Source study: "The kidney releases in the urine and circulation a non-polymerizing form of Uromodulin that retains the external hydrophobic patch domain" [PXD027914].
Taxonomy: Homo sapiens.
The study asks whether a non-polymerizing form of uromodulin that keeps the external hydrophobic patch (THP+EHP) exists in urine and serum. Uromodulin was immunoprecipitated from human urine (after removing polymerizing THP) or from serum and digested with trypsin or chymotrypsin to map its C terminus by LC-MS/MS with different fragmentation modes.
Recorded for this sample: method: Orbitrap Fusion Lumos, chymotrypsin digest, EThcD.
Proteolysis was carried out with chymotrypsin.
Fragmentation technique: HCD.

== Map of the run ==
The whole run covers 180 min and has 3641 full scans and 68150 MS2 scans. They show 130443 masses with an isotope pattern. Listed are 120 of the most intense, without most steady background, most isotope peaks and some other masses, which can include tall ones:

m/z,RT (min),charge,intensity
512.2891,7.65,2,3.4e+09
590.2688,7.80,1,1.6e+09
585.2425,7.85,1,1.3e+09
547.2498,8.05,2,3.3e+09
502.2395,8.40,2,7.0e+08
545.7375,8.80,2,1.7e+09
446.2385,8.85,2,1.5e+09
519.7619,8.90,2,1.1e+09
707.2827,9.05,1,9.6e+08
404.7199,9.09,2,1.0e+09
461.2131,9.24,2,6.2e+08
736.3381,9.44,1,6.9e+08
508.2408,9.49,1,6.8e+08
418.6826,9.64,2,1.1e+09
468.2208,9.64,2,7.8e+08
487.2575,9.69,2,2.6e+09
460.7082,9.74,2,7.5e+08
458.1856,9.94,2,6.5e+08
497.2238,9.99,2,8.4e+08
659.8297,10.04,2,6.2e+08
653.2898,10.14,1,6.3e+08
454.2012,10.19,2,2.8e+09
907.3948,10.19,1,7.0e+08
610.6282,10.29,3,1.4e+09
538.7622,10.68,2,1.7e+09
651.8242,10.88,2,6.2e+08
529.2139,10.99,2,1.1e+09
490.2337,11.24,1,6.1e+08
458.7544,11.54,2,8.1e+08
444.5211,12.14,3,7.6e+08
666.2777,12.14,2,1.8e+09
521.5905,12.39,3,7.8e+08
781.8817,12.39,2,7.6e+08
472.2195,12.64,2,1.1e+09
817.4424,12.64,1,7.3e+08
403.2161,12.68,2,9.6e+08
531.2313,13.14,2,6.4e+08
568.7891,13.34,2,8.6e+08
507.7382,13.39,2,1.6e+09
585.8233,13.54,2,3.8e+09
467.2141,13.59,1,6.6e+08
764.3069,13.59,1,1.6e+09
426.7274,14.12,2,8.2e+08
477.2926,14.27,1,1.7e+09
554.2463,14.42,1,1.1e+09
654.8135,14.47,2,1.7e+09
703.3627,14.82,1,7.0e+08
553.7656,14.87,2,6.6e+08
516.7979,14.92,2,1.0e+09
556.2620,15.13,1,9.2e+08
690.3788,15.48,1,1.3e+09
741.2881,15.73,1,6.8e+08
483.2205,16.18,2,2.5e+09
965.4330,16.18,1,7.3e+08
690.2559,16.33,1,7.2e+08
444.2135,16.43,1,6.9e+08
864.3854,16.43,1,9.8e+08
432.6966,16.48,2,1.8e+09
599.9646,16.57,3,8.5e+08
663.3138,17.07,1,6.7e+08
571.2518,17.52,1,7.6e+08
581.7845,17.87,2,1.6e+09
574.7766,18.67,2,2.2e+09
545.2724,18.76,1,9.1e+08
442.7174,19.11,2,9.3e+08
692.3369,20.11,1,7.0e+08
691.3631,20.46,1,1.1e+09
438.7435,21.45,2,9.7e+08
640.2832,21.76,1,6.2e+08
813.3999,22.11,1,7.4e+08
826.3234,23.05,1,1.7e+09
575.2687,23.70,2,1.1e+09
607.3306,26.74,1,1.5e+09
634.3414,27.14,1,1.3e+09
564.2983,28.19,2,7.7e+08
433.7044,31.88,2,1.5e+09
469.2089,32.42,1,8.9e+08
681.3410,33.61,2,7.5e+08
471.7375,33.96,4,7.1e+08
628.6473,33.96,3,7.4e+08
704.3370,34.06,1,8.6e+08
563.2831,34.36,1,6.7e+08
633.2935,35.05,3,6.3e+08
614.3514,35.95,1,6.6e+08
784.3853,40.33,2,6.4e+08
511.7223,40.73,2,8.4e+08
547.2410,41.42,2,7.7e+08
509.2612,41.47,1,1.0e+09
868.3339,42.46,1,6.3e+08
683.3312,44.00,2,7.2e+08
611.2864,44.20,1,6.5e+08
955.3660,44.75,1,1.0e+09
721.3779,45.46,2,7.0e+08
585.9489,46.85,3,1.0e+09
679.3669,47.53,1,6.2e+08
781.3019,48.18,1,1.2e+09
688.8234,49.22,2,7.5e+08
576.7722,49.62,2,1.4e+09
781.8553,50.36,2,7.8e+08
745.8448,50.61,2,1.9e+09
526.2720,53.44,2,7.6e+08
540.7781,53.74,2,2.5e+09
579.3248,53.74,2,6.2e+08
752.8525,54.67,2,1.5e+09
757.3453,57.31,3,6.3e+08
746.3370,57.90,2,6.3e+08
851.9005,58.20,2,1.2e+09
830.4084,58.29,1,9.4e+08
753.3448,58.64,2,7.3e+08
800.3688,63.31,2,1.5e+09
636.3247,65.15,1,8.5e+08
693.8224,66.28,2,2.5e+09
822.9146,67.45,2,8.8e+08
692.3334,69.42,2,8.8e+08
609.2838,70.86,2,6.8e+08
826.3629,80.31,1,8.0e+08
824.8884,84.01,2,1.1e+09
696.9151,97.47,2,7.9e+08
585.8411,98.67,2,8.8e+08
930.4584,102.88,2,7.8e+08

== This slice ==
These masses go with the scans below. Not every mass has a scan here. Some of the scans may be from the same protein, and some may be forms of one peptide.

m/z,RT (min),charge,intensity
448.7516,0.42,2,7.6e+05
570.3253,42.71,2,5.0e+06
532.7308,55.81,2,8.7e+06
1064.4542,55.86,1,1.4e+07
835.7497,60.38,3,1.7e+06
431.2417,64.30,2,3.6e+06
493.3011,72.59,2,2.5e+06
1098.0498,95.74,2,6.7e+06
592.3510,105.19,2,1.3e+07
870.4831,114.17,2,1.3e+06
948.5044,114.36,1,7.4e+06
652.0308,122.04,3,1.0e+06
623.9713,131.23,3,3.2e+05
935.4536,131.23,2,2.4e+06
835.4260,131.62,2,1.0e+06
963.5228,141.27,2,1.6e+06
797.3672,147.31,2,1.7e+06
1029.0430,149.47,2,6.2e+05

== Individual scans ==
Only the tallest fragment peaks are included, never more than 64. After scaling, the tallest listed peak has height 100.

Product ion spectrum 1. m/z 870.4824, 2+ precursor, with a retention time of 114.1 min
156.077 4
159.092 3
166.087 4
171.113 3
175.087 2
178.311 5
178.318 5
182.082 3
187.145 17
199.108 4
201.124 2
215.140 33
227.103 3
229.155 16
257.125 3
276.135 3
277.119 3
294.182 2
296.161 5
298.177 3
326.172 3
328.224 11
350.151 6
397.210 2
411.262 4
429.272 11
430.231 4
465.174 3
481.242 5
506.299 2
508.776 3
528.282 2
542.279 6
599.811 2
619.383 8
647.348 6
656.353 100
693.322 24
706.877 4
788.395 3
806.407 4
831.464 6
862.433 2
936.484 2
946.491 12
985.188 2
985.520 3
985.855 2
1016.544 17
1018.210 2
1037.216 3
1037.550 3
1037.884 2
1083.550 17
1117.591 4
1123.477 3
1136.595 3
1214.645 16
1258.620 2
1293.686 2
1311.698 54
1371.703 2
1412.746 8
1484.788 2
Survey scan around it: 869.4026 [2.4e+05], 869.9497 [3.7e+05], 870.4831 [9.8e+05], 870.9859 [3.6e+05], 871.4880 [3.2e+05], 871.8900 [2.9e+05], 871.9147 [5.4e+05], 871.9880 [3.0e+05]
Annotated peaks: 229.155 (y2), 481.242 (y4), 693.322 (y6), 806.407 (y7), 1016.544 (y9), 508.776 (y9^2+), 1117.591 (y10), 1214.645 (y11), 1311.698 (y12), 656.353 (y12^2+), 1412.746 (y13), 706.877 (y13^2+), 215.140 (b2), 328.224 (b3), 429.272 (b4), 788.395 (y7-H2O), 1293.686 (y12-H2O), 647.348 (y12-H2O^2+), 411.262 (b4-H2O), 187.145 (a2), 171.113 (int(TP-CO)), 199.108 (int(TP)), 296.161 (int(TPP)), 326.172 (int(IPD)), 397.210 (int(TPPT)), 465.174 (int(PDDH)), 506.299 (int(PPTPI)), 619.383 (int(PPTPII))
Hits:
  TIITPPTPIIPDDHPL, probability 99%
From: Glycine amidinotransferase, mitochondrial (GATM, P50440)

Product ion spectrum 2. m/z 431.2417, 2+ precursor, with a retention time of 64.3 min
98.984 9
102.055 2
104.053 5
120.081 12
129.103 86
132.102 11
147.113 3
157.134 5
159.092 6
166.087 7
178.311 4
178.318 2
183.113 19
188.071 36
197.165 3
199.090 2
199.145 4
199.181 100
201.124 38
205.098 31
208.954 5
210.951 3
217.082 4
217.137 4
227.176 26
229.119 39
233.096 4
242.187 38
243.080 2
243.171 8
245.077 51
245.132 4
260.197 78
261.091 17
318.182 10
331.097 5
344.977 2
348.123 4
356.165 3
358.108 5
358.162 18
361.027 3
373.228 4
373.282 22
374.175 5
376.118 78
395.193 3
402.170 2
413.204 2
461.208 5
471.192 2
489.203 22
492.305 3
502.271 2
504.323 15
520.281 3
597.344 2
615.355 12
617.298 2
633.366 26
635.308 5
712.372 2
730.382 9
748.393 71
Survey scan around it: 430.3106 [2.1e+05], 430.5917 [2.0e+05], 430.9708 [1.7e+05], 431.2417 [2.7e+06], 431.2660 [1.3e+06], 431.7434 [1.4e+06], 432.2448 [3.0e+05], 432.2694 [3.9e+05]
Annotated peaks: 132.102 (y1), 260.197 (y2), 373.282 (y3), 504.323 (y4), 633.366 (y5), 748.393 (y6), 229.119 (b2), 358.162 (b3), 489.203 (b4), 730.382 (b6), 242.187 (y2-H2O), 243.171 (y2-NH3), 615.355 (y5-H2O), 471.192 (b4-H2O), 712.372 (b6-H2O), 201.124 (a2), 461.208 (a4), 356.165 (int(EML-H2O)), 358.108 (int(DEM-H2O)), 373.228 (int(MLK)), 374.175 (int(EML)), 376.118 (int(DEM)), 502.271 (int(EMLK)), 102.055 (immonium E), 104.053 (immonium M)
Hits:
  IDEMLKL, probability 90%

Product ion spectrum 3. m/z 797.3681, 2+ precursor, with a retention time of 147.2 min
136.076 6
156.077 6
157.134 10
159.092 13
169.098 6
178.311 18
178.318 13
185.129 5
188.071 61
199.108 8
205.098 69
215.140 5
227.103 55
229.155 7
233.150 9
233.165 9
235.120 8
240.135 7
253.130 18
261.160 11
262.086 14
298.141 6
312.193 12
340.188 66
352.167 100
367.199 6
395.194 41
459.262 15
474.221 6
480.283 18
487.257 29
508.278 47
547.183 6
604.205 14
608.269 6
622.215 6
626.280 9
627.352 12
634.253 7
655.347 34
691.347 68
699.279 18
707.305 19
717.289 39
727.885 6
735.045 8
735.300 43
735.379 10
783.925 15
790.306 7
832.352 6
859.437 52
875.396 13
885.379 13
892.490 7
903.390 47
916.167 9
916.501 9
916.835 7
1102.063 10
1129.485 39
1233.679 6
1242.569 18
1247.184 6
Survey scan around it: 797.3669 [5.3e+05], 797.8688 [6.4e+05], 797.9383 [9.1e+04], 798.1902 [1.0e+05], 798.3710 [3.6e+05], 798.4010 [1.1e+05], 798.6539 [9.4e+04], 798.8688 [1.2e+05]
Annotated peaks: 205.098 (y1), 352.167 (y2), 691.347 (y5), 859.437 (y7), 262.086 (b2), 622.215 (b6), 735.300 (b7), 832.352 (b8), 903.390 (b9), 1129.485 (b11), 1242.569 (b12), 547.183 (b5-H2O), 604.205 (b6-H2O), 717.289 (b7-H2O), 885.379 (b9-H2O), 707.305 (a7), 875.396 (a9), 169.098 (int(PA)), 199.108 (int(PE-CO)), 227.103 (int(PE)), 233.165 (int(IF-CO)), 261.160 (int(IF)), 298.141 (int(APE)), 340.188 (int(PEI)), 395.194 (int(PAPE)), 487.257 (int(PEIF)), 508.278 (int(PAPEI)), 655.347 (int(PAPEIF)), 159.092 (immonium W)
Hits:
  TC(cam)SSEGLPAPEIFW, probability 99%
From: Vascular cell adhesion protein 1 (VCAM1, P19320)

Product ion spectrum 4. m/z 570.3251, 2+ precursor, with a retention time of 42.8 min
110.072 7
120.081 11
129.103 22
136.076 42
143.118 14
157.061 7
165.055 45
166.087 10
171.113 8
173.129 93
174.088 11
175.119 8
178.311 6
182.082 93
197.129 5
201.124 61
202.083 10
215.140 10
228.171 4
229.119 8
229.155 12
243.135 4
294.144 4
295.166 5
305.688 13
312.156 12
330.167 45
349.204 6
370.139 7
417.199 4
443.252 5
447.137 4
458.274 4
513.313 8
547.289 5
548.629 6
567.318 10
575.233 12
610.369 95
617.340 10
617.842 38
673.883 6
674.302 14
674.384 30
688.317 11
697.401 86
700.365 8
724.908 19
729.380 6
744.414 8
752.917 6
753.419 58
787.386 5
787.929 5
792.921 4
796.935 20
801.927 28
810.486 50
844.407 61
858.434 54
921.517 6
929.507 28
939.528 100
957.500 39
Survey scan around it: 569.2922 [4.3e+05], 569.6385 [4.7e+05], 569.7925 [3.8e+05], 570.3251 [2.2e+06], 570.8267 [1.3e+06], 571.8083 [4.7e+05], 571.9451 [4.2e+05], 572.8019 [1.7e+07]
Annotated peaks: 513.313 (y5), 610.369 (y6), 305.688 (y6^2+), 697.401 (y7), 349.204 (y7^2+), 810.486 (y8), 939.528 (y9), 201.124 (b2), 330.167 (b3), 443.252 (b4), 921.517 (y9-H2O), 312.156 (b3-H2O), 173.129 (a2), 215.140 (int(EI-CO)), 229.119 (int(VE)), 243.135 (int(EI))
Hits:
  TVEISPGPRIA, probability 99%
From: Vascular cell adhesion protein 1 (VCAM1, P19320)

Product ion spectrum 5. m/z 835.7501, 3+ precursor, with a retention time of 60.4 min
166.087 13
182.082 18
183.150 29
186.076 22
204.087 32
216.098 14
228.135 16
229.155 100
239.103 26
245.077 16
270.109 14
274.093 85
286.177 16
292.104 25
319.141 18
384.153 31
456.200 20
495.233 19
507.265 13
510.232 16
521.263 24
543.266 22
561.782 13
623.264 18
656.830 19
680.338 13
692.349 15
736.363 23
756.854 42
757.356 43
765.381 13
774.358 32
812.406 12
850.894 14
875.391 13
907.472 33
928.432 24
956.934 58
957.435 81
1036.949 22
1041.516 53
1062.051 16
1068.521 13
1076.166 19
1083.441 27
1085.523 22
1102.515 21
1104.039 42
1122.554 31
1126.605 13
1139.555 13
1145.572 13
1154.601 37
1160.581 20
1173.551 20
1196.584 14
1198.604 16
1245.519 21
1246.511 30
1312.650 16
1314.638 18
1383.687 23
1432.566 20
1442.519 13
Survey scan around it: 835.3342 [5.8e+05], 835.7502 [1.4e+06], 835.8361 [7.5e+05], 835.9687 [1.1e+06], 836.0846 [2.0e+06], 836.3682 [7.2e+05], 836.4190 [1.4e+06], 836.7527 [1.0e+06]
Annotated peaks: no ion series assigned
Hits: no peptide assigned

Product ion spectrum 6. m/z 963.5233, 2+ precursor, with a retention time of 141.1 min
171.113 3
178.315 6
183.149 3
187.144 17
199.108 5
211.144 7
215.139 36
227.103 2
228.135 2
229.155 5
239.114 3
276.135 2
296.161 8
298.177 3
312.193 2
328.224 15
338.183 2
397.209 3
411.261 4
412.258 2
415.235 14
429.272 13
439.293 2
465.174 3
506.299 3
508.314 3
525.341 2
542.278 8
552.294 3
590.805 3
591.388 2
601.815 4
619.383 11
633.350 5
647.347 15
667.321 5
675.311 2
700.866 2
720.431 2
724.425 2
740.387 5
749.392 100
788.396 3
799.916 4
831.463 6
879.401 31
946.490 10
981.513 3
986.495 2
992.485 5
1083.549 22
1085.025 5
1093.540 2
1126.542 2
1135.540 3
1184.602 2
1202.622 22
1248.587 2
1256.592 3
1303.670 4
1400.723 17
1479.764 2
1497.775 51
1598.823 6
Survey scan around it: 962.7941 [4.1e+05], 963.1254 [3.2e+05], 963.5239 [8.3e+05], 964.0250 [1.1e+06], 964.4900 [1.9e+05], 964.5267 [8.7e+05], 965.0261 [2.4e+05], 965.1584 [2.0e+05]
Compared with scan 1, this peptide measures about 186.08 Da heavier. Shared peaks include that scan's b2, b3 and b4. Shifted by that mass: scan 1's y2 to 415.235 (y3 here), y4 to 667.321 (y5 here), y6 to 879.401 (y7 here), y7 to 992.485 (y8 here), y9 to 1202.622 (y10 here).
Annotated peaks: 415.235 (y3), 552.294 (y4), 667.321 (y5), 879.401 (y7), 992.485 (y8), 1202.622 (y10), 601.815 (y10^2+), 1303.670 (y11), 1400.723 (y12), 700.866 (y12^2+), 1497.775 (y13), 749.392 (y13^2+), 1598.823 (y14), 799.916 (y14^2+), 215.139 (b2), 328.224 (b3), 429.272 (b4), 724.425 (b7), 1184.602 (y10-H2O), 1479.764 (y13-H2O), 740.387 (y13-H2O^2+), 411.261 (b4-H2O), 508.314 (b5-H2O), 187.144 (a2), 171.113 (int(TP-CO)), 183.149 (int(PI-CO)), 199.108 (int(TP)), 211.144 (int(PI)), 296.161 (int(TPP)), 312.193 (int(ITP)), 397.209 (int(TPPT)), 465.174 (int(PDDH)), 506.299 (int(PPTPI)), 619.383 (int(PPTPII)), 675.311 (int(PDDHPL))
Hits:
  TIITPPTPIIPDDHPLW, probability 99%
From: Glycine amidinotransferase, mitochondrial (GATM, P50440)

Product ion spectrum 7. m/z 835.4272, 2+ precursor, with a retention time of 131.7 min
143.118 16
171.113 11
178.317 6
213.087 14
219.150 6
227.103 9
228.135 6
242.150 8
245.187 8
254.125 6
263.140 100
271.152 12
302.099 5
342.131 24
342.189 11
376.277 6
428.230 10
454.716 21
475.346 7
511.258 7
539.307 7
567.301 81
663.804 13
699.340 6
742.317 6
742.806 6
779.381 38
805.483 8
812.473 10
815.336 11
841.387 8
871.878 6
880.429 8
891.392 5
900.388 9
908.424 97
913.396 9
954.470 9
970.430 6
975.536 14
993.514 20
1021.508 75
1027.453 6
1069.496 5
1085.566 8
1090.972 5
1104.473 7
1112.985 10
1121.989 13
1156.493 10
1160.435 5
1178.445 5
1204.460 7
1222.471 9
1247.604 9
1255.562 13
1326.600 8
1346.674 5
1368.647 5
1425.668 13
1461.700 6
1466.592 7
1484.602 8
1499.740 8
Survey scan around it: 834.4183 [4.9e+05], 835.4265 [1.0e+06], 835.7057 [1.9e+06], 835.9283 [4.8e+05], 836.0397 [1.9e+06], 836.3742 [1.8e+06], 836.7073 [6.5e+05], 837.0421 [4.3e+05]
Annotated peaks: 245.187 (y2), 1085.566 (y9), 1499.740 (y13), 171.113 (b2), 228.135 (b3), 1326.600 (b12), 663.804 (b12^2+), 1425.668 (b13), 143.118 (a2)
Hits:
  AVGEDLFQEAHEVIL, probability 65%
From: Glutathione S-transferase theta-1 (GSTT1, P30711), if the peptide is right

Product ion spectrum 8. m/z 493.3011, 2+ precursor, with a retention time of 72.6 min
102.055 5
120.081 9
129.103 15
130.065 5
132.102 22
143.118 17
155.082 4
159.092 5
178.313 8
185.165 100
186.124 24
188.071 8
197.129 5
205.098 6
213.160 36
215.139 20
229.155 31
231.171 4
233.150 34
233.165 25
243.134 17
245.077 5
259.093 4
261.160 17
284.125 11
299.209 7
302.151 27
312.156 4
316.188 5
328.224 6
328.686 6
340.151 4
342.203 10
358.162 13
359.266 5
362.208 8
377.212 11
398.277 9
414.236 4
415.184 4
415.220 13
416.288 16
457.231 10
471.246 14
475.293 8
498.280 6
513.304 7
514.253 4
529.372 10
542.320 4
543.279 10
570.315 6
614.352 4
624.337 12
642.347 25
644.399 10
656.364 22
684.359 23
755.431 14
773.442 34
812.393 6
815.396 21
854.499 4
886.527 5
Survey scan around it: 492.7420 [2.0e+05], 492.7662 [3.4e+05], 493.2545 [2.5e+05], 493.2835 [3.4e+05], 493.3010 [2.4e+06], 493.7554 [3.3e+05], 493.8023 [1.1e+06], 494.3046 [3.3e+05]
Annotated peaks: 132.102 (y1), 231.171 (y2), 359.266 (y3), 416.288 (y4), 529.372 (y5), 644.399 (y6), 773.442 (y7), 886.527 (y8), 213.160 (b2), 342.203 (b3), 457.231 (b4), 570.315 (b5), 755.431 (b7), 854.499 (b8), 398.277 (y4-H2O), 185.165 (a2), 542.320 (a5), 299.209 (int(IGK)), 340.151 (int(IED-H2O)), 358.162 (int(IED)), 414.236 (int(DIGK)), 415.184 (int(EDIG)), 471.246 (int(IEDI)), 102.055 (immonium E)
Hits:
  VIEDIGKVL, probability 99%
From: Vascular cell adhesion protein 1 (VCAM1, P19320)

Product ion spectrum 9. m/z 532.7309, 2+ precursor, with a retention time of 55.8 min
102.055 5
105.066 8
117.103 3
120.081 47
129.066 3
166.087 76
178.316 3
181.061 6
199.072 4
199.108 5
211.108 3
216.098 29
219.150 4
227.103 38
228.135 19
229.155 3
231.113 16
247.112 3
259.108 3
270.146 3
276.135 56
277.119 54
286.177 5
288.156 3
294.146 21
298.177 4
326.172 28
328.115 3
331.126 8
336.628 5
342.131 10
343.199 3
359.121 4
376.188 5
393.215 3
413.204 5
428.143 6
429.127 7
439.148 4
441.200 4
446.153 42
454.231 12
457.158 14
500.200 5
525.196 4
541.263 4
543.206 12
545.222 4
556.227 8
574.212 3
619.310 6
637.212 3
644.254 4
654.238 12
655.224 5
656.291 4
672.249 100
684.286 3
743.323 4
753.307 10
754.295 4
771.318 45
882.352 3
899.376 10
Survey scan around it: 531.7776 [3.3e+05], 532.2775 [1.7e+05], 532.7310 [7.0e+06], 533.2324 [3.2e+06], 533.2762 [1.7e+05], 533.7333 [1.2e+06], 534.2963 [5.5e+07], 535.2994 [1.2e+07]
Annotated peaks: 166.087 (y1), 294.146 (y2), 393.215 (y3), 619.310 (y5), 216.098 (b2), 331.126 (b3), 446.153 (b4), 543.206 (b5), 672.249 (b6), 771.318 (b7), 899.376 (b8), 276.135 (y2-H2O), 277.119 (y2-NH3), 376.188 (y3-NH3), 199.072 (b2-NH3), 428.143 (b4-H2O), 429.127 (b4-NH3), 525.196 (b5-H2O), 654.238 (b6-H2O), 655.224 (b6-NH3), 753.307 (b7-H2O), 754.295 (b7-NH3), 882.352 (b8-NH3), 644.254 (a6), 743.323 (a7), 199.108 (int(PE-CO)), 227.103 (int(PE)), 228.135 (int(VQ)), 326.172 (int(PEV)), 328.115 (int(DDP)), 342.131 (int(DPE)), 359.121 (int(QDD)), 441.200 (int(DPEV)), 454.231 (int(PEVQ)), 457.158 (int(DDPE)), 102.055 (immonium E), 120.081 (immonium F)
Hits:
  SQDDPEVQF, probability 98%

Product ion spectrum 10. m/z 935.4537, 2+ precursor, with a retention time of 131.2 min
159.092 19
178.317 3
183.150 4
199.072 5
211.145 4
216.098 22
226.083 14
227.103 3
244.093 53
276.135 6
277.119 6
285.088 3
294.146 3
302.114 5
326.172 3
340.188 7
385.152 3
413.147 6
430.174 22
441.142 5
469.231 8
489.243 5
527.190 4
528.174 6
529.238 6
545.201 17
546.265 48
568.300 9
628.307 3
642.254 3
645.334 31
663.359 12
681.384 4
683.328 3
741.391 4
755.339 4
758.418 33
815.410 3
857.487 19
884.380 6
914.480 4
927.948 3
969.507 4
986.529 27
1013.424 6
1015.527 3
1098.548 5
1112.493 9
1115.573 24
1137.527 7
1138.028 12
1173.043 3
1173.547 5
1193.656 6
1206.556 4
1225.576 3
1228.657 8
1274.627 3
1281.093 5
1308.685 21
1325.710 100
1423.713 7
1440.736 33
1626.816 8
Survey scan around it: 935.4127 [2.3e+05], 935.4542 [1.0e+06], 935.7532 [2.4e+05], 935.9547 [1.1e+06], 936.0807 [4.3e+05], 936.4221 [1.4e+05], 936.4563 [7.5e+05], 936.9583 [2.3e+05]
Annotated peaks: 489.243 (y4), 546.265 (y5), 645.334 (y6), 758.418 (y7), 857.487 (y8), 986.529 (y9), 1115.573 (y10), 1228.657 (y11), 1325.710 (y12), 663.359 (y12^2+), 1440.736 (y13), 1626.816 (y14), 244.093 (b2), 430.174 (b3), 545.201 (b4), 642.254 (b5), 755.339 (b6), 884.380 (b7), 1013.424 (b8), 1112.493 (b9), 1225.576 (b10), 529.238 (y5-NH3), 628.307 (y6-NH3), 741.391 (y7-NH3), 969.507 (y9-NH3), 1098.548 (y10-NH3), 1308.685 (y12-NH3), 1423.713 (y13-NH3), 226.083 (b2-H2O), 413.147 (b3-NH3), 527.190 (b4-H2O), 528.174 (b4-NH3), 216.098 (a2), 183.150 (int(PL-CO)), 211.145 (int(PL)), 302.114 (int(WD)), 326.172 (int(DPL)), 340.188 (int(PLE)), 469.231 (int(PLEE)), 568.300 (int(PLEEV)), 681.384 (int(PLEEVI)), 159.092 (immonium W)
Hits:
  NEWDPLEEVIVGRAEN, probability 99%
From: Glycine amidinotransferase, mitochondrial (GATM, P50440)

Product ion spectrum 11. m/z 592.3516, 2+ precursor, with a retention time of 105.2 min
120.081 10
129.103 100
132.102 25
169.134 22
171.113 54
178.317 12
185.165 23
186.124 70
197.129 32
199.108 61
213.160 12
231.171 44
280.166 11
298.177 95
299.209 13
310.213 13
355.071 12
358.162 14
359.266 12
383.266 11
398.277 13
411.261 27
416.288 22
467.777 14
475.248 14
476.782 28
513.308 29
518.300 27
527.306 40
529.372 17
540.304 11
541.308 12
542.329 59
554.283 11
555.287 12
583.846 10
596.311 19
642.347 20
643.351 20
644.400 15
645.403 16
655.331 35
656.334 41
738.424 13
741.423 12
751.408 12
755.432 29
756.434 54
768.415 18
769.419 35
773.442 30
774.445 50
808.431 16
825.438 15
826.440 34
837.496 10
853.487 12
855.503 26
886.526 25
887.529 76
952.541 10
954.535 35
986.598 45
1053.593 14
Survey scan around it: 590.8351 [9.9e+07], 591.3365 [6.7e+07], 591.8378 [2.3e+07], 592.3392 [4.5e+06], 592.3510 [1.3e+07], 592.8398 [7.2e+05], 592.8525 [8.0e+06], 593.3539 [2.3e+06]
Compared with scan 8, the neutral mass is about 198.10 Da heavier. The peaks in common include that scan's y1, y2, y3, y4, y5, y6, y7 and y8. Moved by the same mass: scan 8's b2 to 411.261 (b4 here), b3 to 540.304 (b5 here), b4 to 655.331 (b6 here), b5 to 768.415 (b7 here).
Annotated peaks: 132.102 (y1), 231.171 (y2), 359.266 (y3), 416.288 (y4), 529.372 (y5), 644.400 (y6), 773.442 (y7), 886.526 (y8), 199.108 (b2), 298.177 (b3), 411.261 (b4), 540.304 (b5), 655.331 (b6), 768.415 (b7), 825.438 (b8), 213.160 (y2-H2O), 398.277 (y4-H2O), 755.432 (y7-H2O), 280.166 (b3-H2O), 171.113 (a2), 383.266 (a4), 299.209 (int(IGK)), 310.213 (int(PVI)), 358.162 (int(IED)), 554.283 (int(PVIED))
Hits:
  TPVIEDIGKVL, probability 98%
From: Vascular cell adhesion protein 1 (VCAM1, P19320)

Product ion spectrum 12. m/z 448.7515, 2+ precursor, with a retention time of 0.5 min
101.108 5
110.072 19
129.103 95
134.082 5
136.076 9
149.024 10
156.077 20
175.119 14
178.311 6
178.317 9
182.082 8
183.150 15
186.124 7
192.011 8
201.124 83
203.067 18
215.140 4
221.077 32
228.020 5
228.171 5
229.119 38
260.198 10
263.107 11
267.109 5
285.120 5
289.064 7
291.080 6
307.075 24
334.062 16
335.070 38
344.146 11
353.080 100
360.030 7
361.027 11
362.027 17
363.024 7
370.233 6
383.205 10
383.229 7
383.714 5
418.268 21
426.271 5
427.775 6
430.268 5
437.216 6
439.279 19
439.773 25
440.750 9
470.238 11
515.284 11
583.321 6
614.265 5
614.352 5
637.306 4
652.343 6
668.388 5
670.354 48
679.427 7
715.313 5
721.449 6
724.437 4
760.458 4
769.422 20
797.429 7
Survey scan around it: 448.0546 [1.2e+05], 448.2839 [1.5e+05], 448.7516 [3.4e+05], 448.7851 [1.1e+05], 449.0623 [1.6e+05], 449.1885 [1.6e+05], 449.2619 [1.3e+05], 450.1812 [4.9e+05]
Annotated peaks: 260.198 (y2), 668.388 (y5), 797.429 (y6), 229.119 (b2), 344.146 (b3), 637.306 (b5), 383.205 (b6^2+), 201.124 (a2), 101.108 (immonium K), 110.072 (immonium H)
Hits:
  VEDRHKL, probability 45%
From: Glycine amidinotransferase, mitochondrial (GATM, P50440), if the peptide is right

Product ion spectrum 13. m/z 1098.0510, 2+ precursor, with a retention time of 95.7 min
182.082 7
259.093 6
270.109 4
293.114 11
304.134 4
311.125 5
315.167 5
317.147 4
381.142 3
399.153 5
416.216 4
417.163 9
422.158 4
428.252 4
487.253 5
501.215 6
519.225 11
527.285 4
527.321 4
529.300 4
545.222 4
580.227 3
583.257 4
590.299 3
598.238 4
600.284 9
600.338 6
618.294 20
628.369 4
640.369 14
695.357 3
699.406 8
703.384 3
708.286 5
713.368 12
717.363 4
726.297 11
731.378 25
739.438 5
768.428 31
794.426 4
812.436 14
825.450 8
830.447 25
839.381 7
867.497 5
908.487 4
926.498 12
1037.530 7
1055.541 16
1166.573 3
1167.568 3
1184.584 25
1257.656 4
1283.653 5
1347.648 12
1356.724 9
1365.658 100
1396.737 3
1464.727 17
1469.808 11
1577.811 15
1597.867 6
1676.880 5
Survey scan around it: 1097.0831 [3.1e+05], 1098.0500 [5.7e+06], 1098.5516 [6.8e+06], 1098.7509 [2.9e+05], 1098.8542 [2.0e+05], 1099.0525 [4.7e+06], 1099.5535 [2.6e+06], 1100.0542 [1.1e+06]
Annotated peaks: 182.082 (y1), 311.125 (y2), 598.238 (y5), 726.297 (y6), 839.381 (y7), 1365.658 (y12), 1464.727 (y13), 1577.811 (y14), 1676.880 (y15), 304.134 (b3), 519.225 (b5), 618.294 (b6), 731.378 (b7), 830.447 (b8), 1257.656 (b12), 1356.724 (b13), 1469.808 (b14), 1597.867 (b15), 293.114 (y2-H2O), 422.158 (y3-H2O), 580.227 (y5-H2O), 708.286 (y6-H2O), 1347.648 (y12-H2O), 501.215 (b5-H2O), 600.284 (b6-H2O), 713.368 (b7-H2O), 812.436 (b8-H2O), 590.299 (a6), 703.384 (a7), 259.093 (int(EE)), 315.167 (int(SQV)), 317.147 (int(TSQ)), 416.216 (int(TSQV)), 417.163 (int(GTEE)), 428.252 (int(SQVL)), 527.285 (int(PSKDV)), 640.369 (int(PSKDVL))
Hits:
  MATSQVLVPSKDVLQGTEEY, probability 99%

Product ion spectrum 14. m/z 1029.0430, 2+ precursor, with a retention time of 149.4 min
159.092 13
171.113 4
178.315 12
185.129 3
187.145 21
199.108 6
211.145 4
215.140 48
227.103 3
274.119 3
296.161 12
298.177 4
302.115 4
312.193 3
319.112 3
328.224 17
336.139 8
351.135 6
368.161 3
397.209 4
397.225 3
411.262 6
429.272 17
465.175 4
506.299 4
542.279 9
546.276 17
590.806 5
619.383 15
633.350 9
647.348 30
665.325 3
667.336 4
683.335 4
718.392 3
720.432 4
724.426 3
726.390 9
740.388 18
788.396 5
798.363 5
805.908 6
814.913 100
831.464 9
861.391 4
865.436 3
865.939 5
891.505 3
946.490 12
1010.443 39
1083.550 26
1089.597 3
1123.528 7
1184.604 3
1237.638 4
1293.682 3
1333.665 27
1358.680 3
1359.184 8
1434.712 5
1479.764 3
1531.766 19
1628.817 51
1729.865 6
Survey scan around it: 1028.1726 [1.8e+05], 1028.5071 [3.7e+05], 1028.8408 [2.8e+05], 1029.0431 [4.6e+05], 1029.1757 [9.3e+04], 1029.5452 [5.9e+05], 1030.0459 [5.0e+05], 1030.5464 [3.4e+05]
Compared with scan 6, this peptide measures about 131.04 Da heavier. The peaks in common include scan 6's b2, b3, b4 and b7. Shifted by that mass: that scan's y3 to 546.276 (y4 here), y4 to 683.335 (y5 here), y5 to 798.363 (y6 here), y7 to 1010.443 (y8 here), y8 to 1123.528 (y9 here).
Annotated peaks: 336.139 (y2), 546.276 (y4), 683.335 (y5), 798.363 (y6), 1010.443 (y8), 1123.528 (y9), 1333.665 (y11), 667.336 (y11^2+), 1434.712 (y12), 1531.766 (y13), 1628.817 (y14), 814.913 (y14^2+), 1729.865 (y15), 865.436 (y15^2+), 215.140 (b2), 328.224 (b3), 429.272 (b4), 724.426 (b7), 805.908 (y14-H2O^2+), 411.262 (b4-H2O), 187.145 (a2), 171.113 (int(TP-CO)), 199.108 (int(TP)), 211.145 (int(PI)), 296.161 (int(TPP)), 312.193 (int(ITP)), 397.209 (int(TPPT)), 397.225 (int(PLW)), 465.175 (int(PDDH)), 506.299 (int(PPTPI)), 619.383 (int(PPTPII)), 159.092 (immonium W), 865.939 (y15^2+ isotope)
Hits:
  TIITPPTPIIPDDHPLWM, probability 99%
From: Glycine amidinotransferase, mitochondrial (GATM, P50440)

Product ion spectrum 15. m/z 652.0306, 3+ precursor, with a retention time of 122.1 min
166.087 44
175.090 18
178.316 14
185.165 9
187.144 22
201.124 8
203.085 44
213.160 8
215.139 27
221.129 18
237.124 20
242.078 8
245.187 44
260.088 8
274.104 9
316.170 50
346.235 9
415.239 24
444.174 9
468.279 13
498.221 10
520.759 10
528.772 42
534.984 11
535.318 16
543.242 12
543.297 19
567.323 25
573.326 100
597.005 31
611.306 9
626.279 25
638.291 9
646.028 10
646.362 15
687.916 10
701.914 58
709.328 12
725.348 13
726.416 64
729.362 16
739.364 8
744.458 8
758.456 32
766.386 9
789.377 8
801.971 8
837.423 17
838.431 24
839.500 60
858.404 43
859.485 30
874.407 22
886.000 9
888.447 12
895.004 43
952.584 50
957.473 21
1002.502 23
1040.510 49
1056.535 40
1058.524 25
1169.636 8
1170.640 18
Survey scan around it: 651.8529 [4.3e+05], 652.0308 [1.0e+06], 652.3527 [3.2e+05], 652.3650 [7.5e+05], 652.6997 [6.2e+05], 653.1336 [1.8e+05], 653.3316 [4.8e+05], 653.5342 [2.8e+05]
Annotated peaks: 166.087 (y1), 237.124 (y2), 874.407 (y8), 1002.502 (y9), 726.416 (b6), 839.500 (b7), 952.584 (b8), 701.914 (b12^2+), 758.456 (b13^2+), 801.971 (b14^2+), 859.485 (b15^2+), 895.004 (b16^2+), 468.279 (b8-NH3^2+), 886.000 (b16-H2O^2+), 215.139 (a2), 646.028 (parent-H2O^3+), 646.362 (parent-NH3^3+), 274.104 (int(SDA))
Hits:
  ELRIVDLIKGQHLSDAF, probability 99%
From: Glutathione S-transferase theta-1 (GSTT1, P30711)

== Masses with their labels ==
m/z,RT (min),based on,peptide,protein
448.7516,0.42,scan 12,VEDRHKL (only a guess),"GATM, if the peptide is right"
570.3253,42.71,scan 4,TVEISPGPRIA,VCAM1
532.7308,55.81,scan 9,SQDDPEVQF,-
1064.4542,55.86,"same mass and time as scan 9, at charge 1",SQDDPEVQF,-
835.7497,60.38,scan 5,unknown,-
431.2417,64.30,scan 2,IDEMLKL,-
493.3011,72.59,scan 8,VIEDIGKVL,VCAM1
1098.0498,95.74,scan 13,MATSQVLVPSKDVLQGTEEY,-
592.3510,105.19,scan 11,TPVIEDIGKVL,VCAM1
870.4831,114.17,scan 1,TIITPPTPIIPDDHPL,GATM
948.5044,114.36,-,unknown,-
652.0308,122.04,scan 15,ELRIVDLIKGQHLSDAF,GSTT1
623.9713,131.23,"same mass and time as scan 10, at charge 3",NEWDPLEEVIVGRAEN,GATM
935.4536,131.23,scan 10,NEWDPLEEVIVGRAEN,GATM
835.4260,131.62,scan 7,AVGEDLFQEAHEVIL (uncertain),"GSTT1, if the peptide is right"
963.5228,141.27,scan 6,TIITPPTPIIPDDHPLW,GATM
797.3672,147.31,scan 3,TC(cam)SSEGLPAPEIFW,VCAM1
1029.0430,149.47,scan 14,TIITPPTPIIPDDHPLWM,GATM

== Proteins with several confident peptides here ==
- Scans 1, 6, 10 and 14: 4 peptides of Glycine amidinotransferase, mitochondrial (GATM, P50440). These scans cover residues 70-85 and 336-353 of its 423 residues. Scan 12 may belong here too.
- Scans 3, 4, 8 and 11: 4 peptides of Vascular cell adhesion protein 1 (VCAM1, P19320). These scans cover residues 183-193, 245-258 and 314-324 of its 739 residues.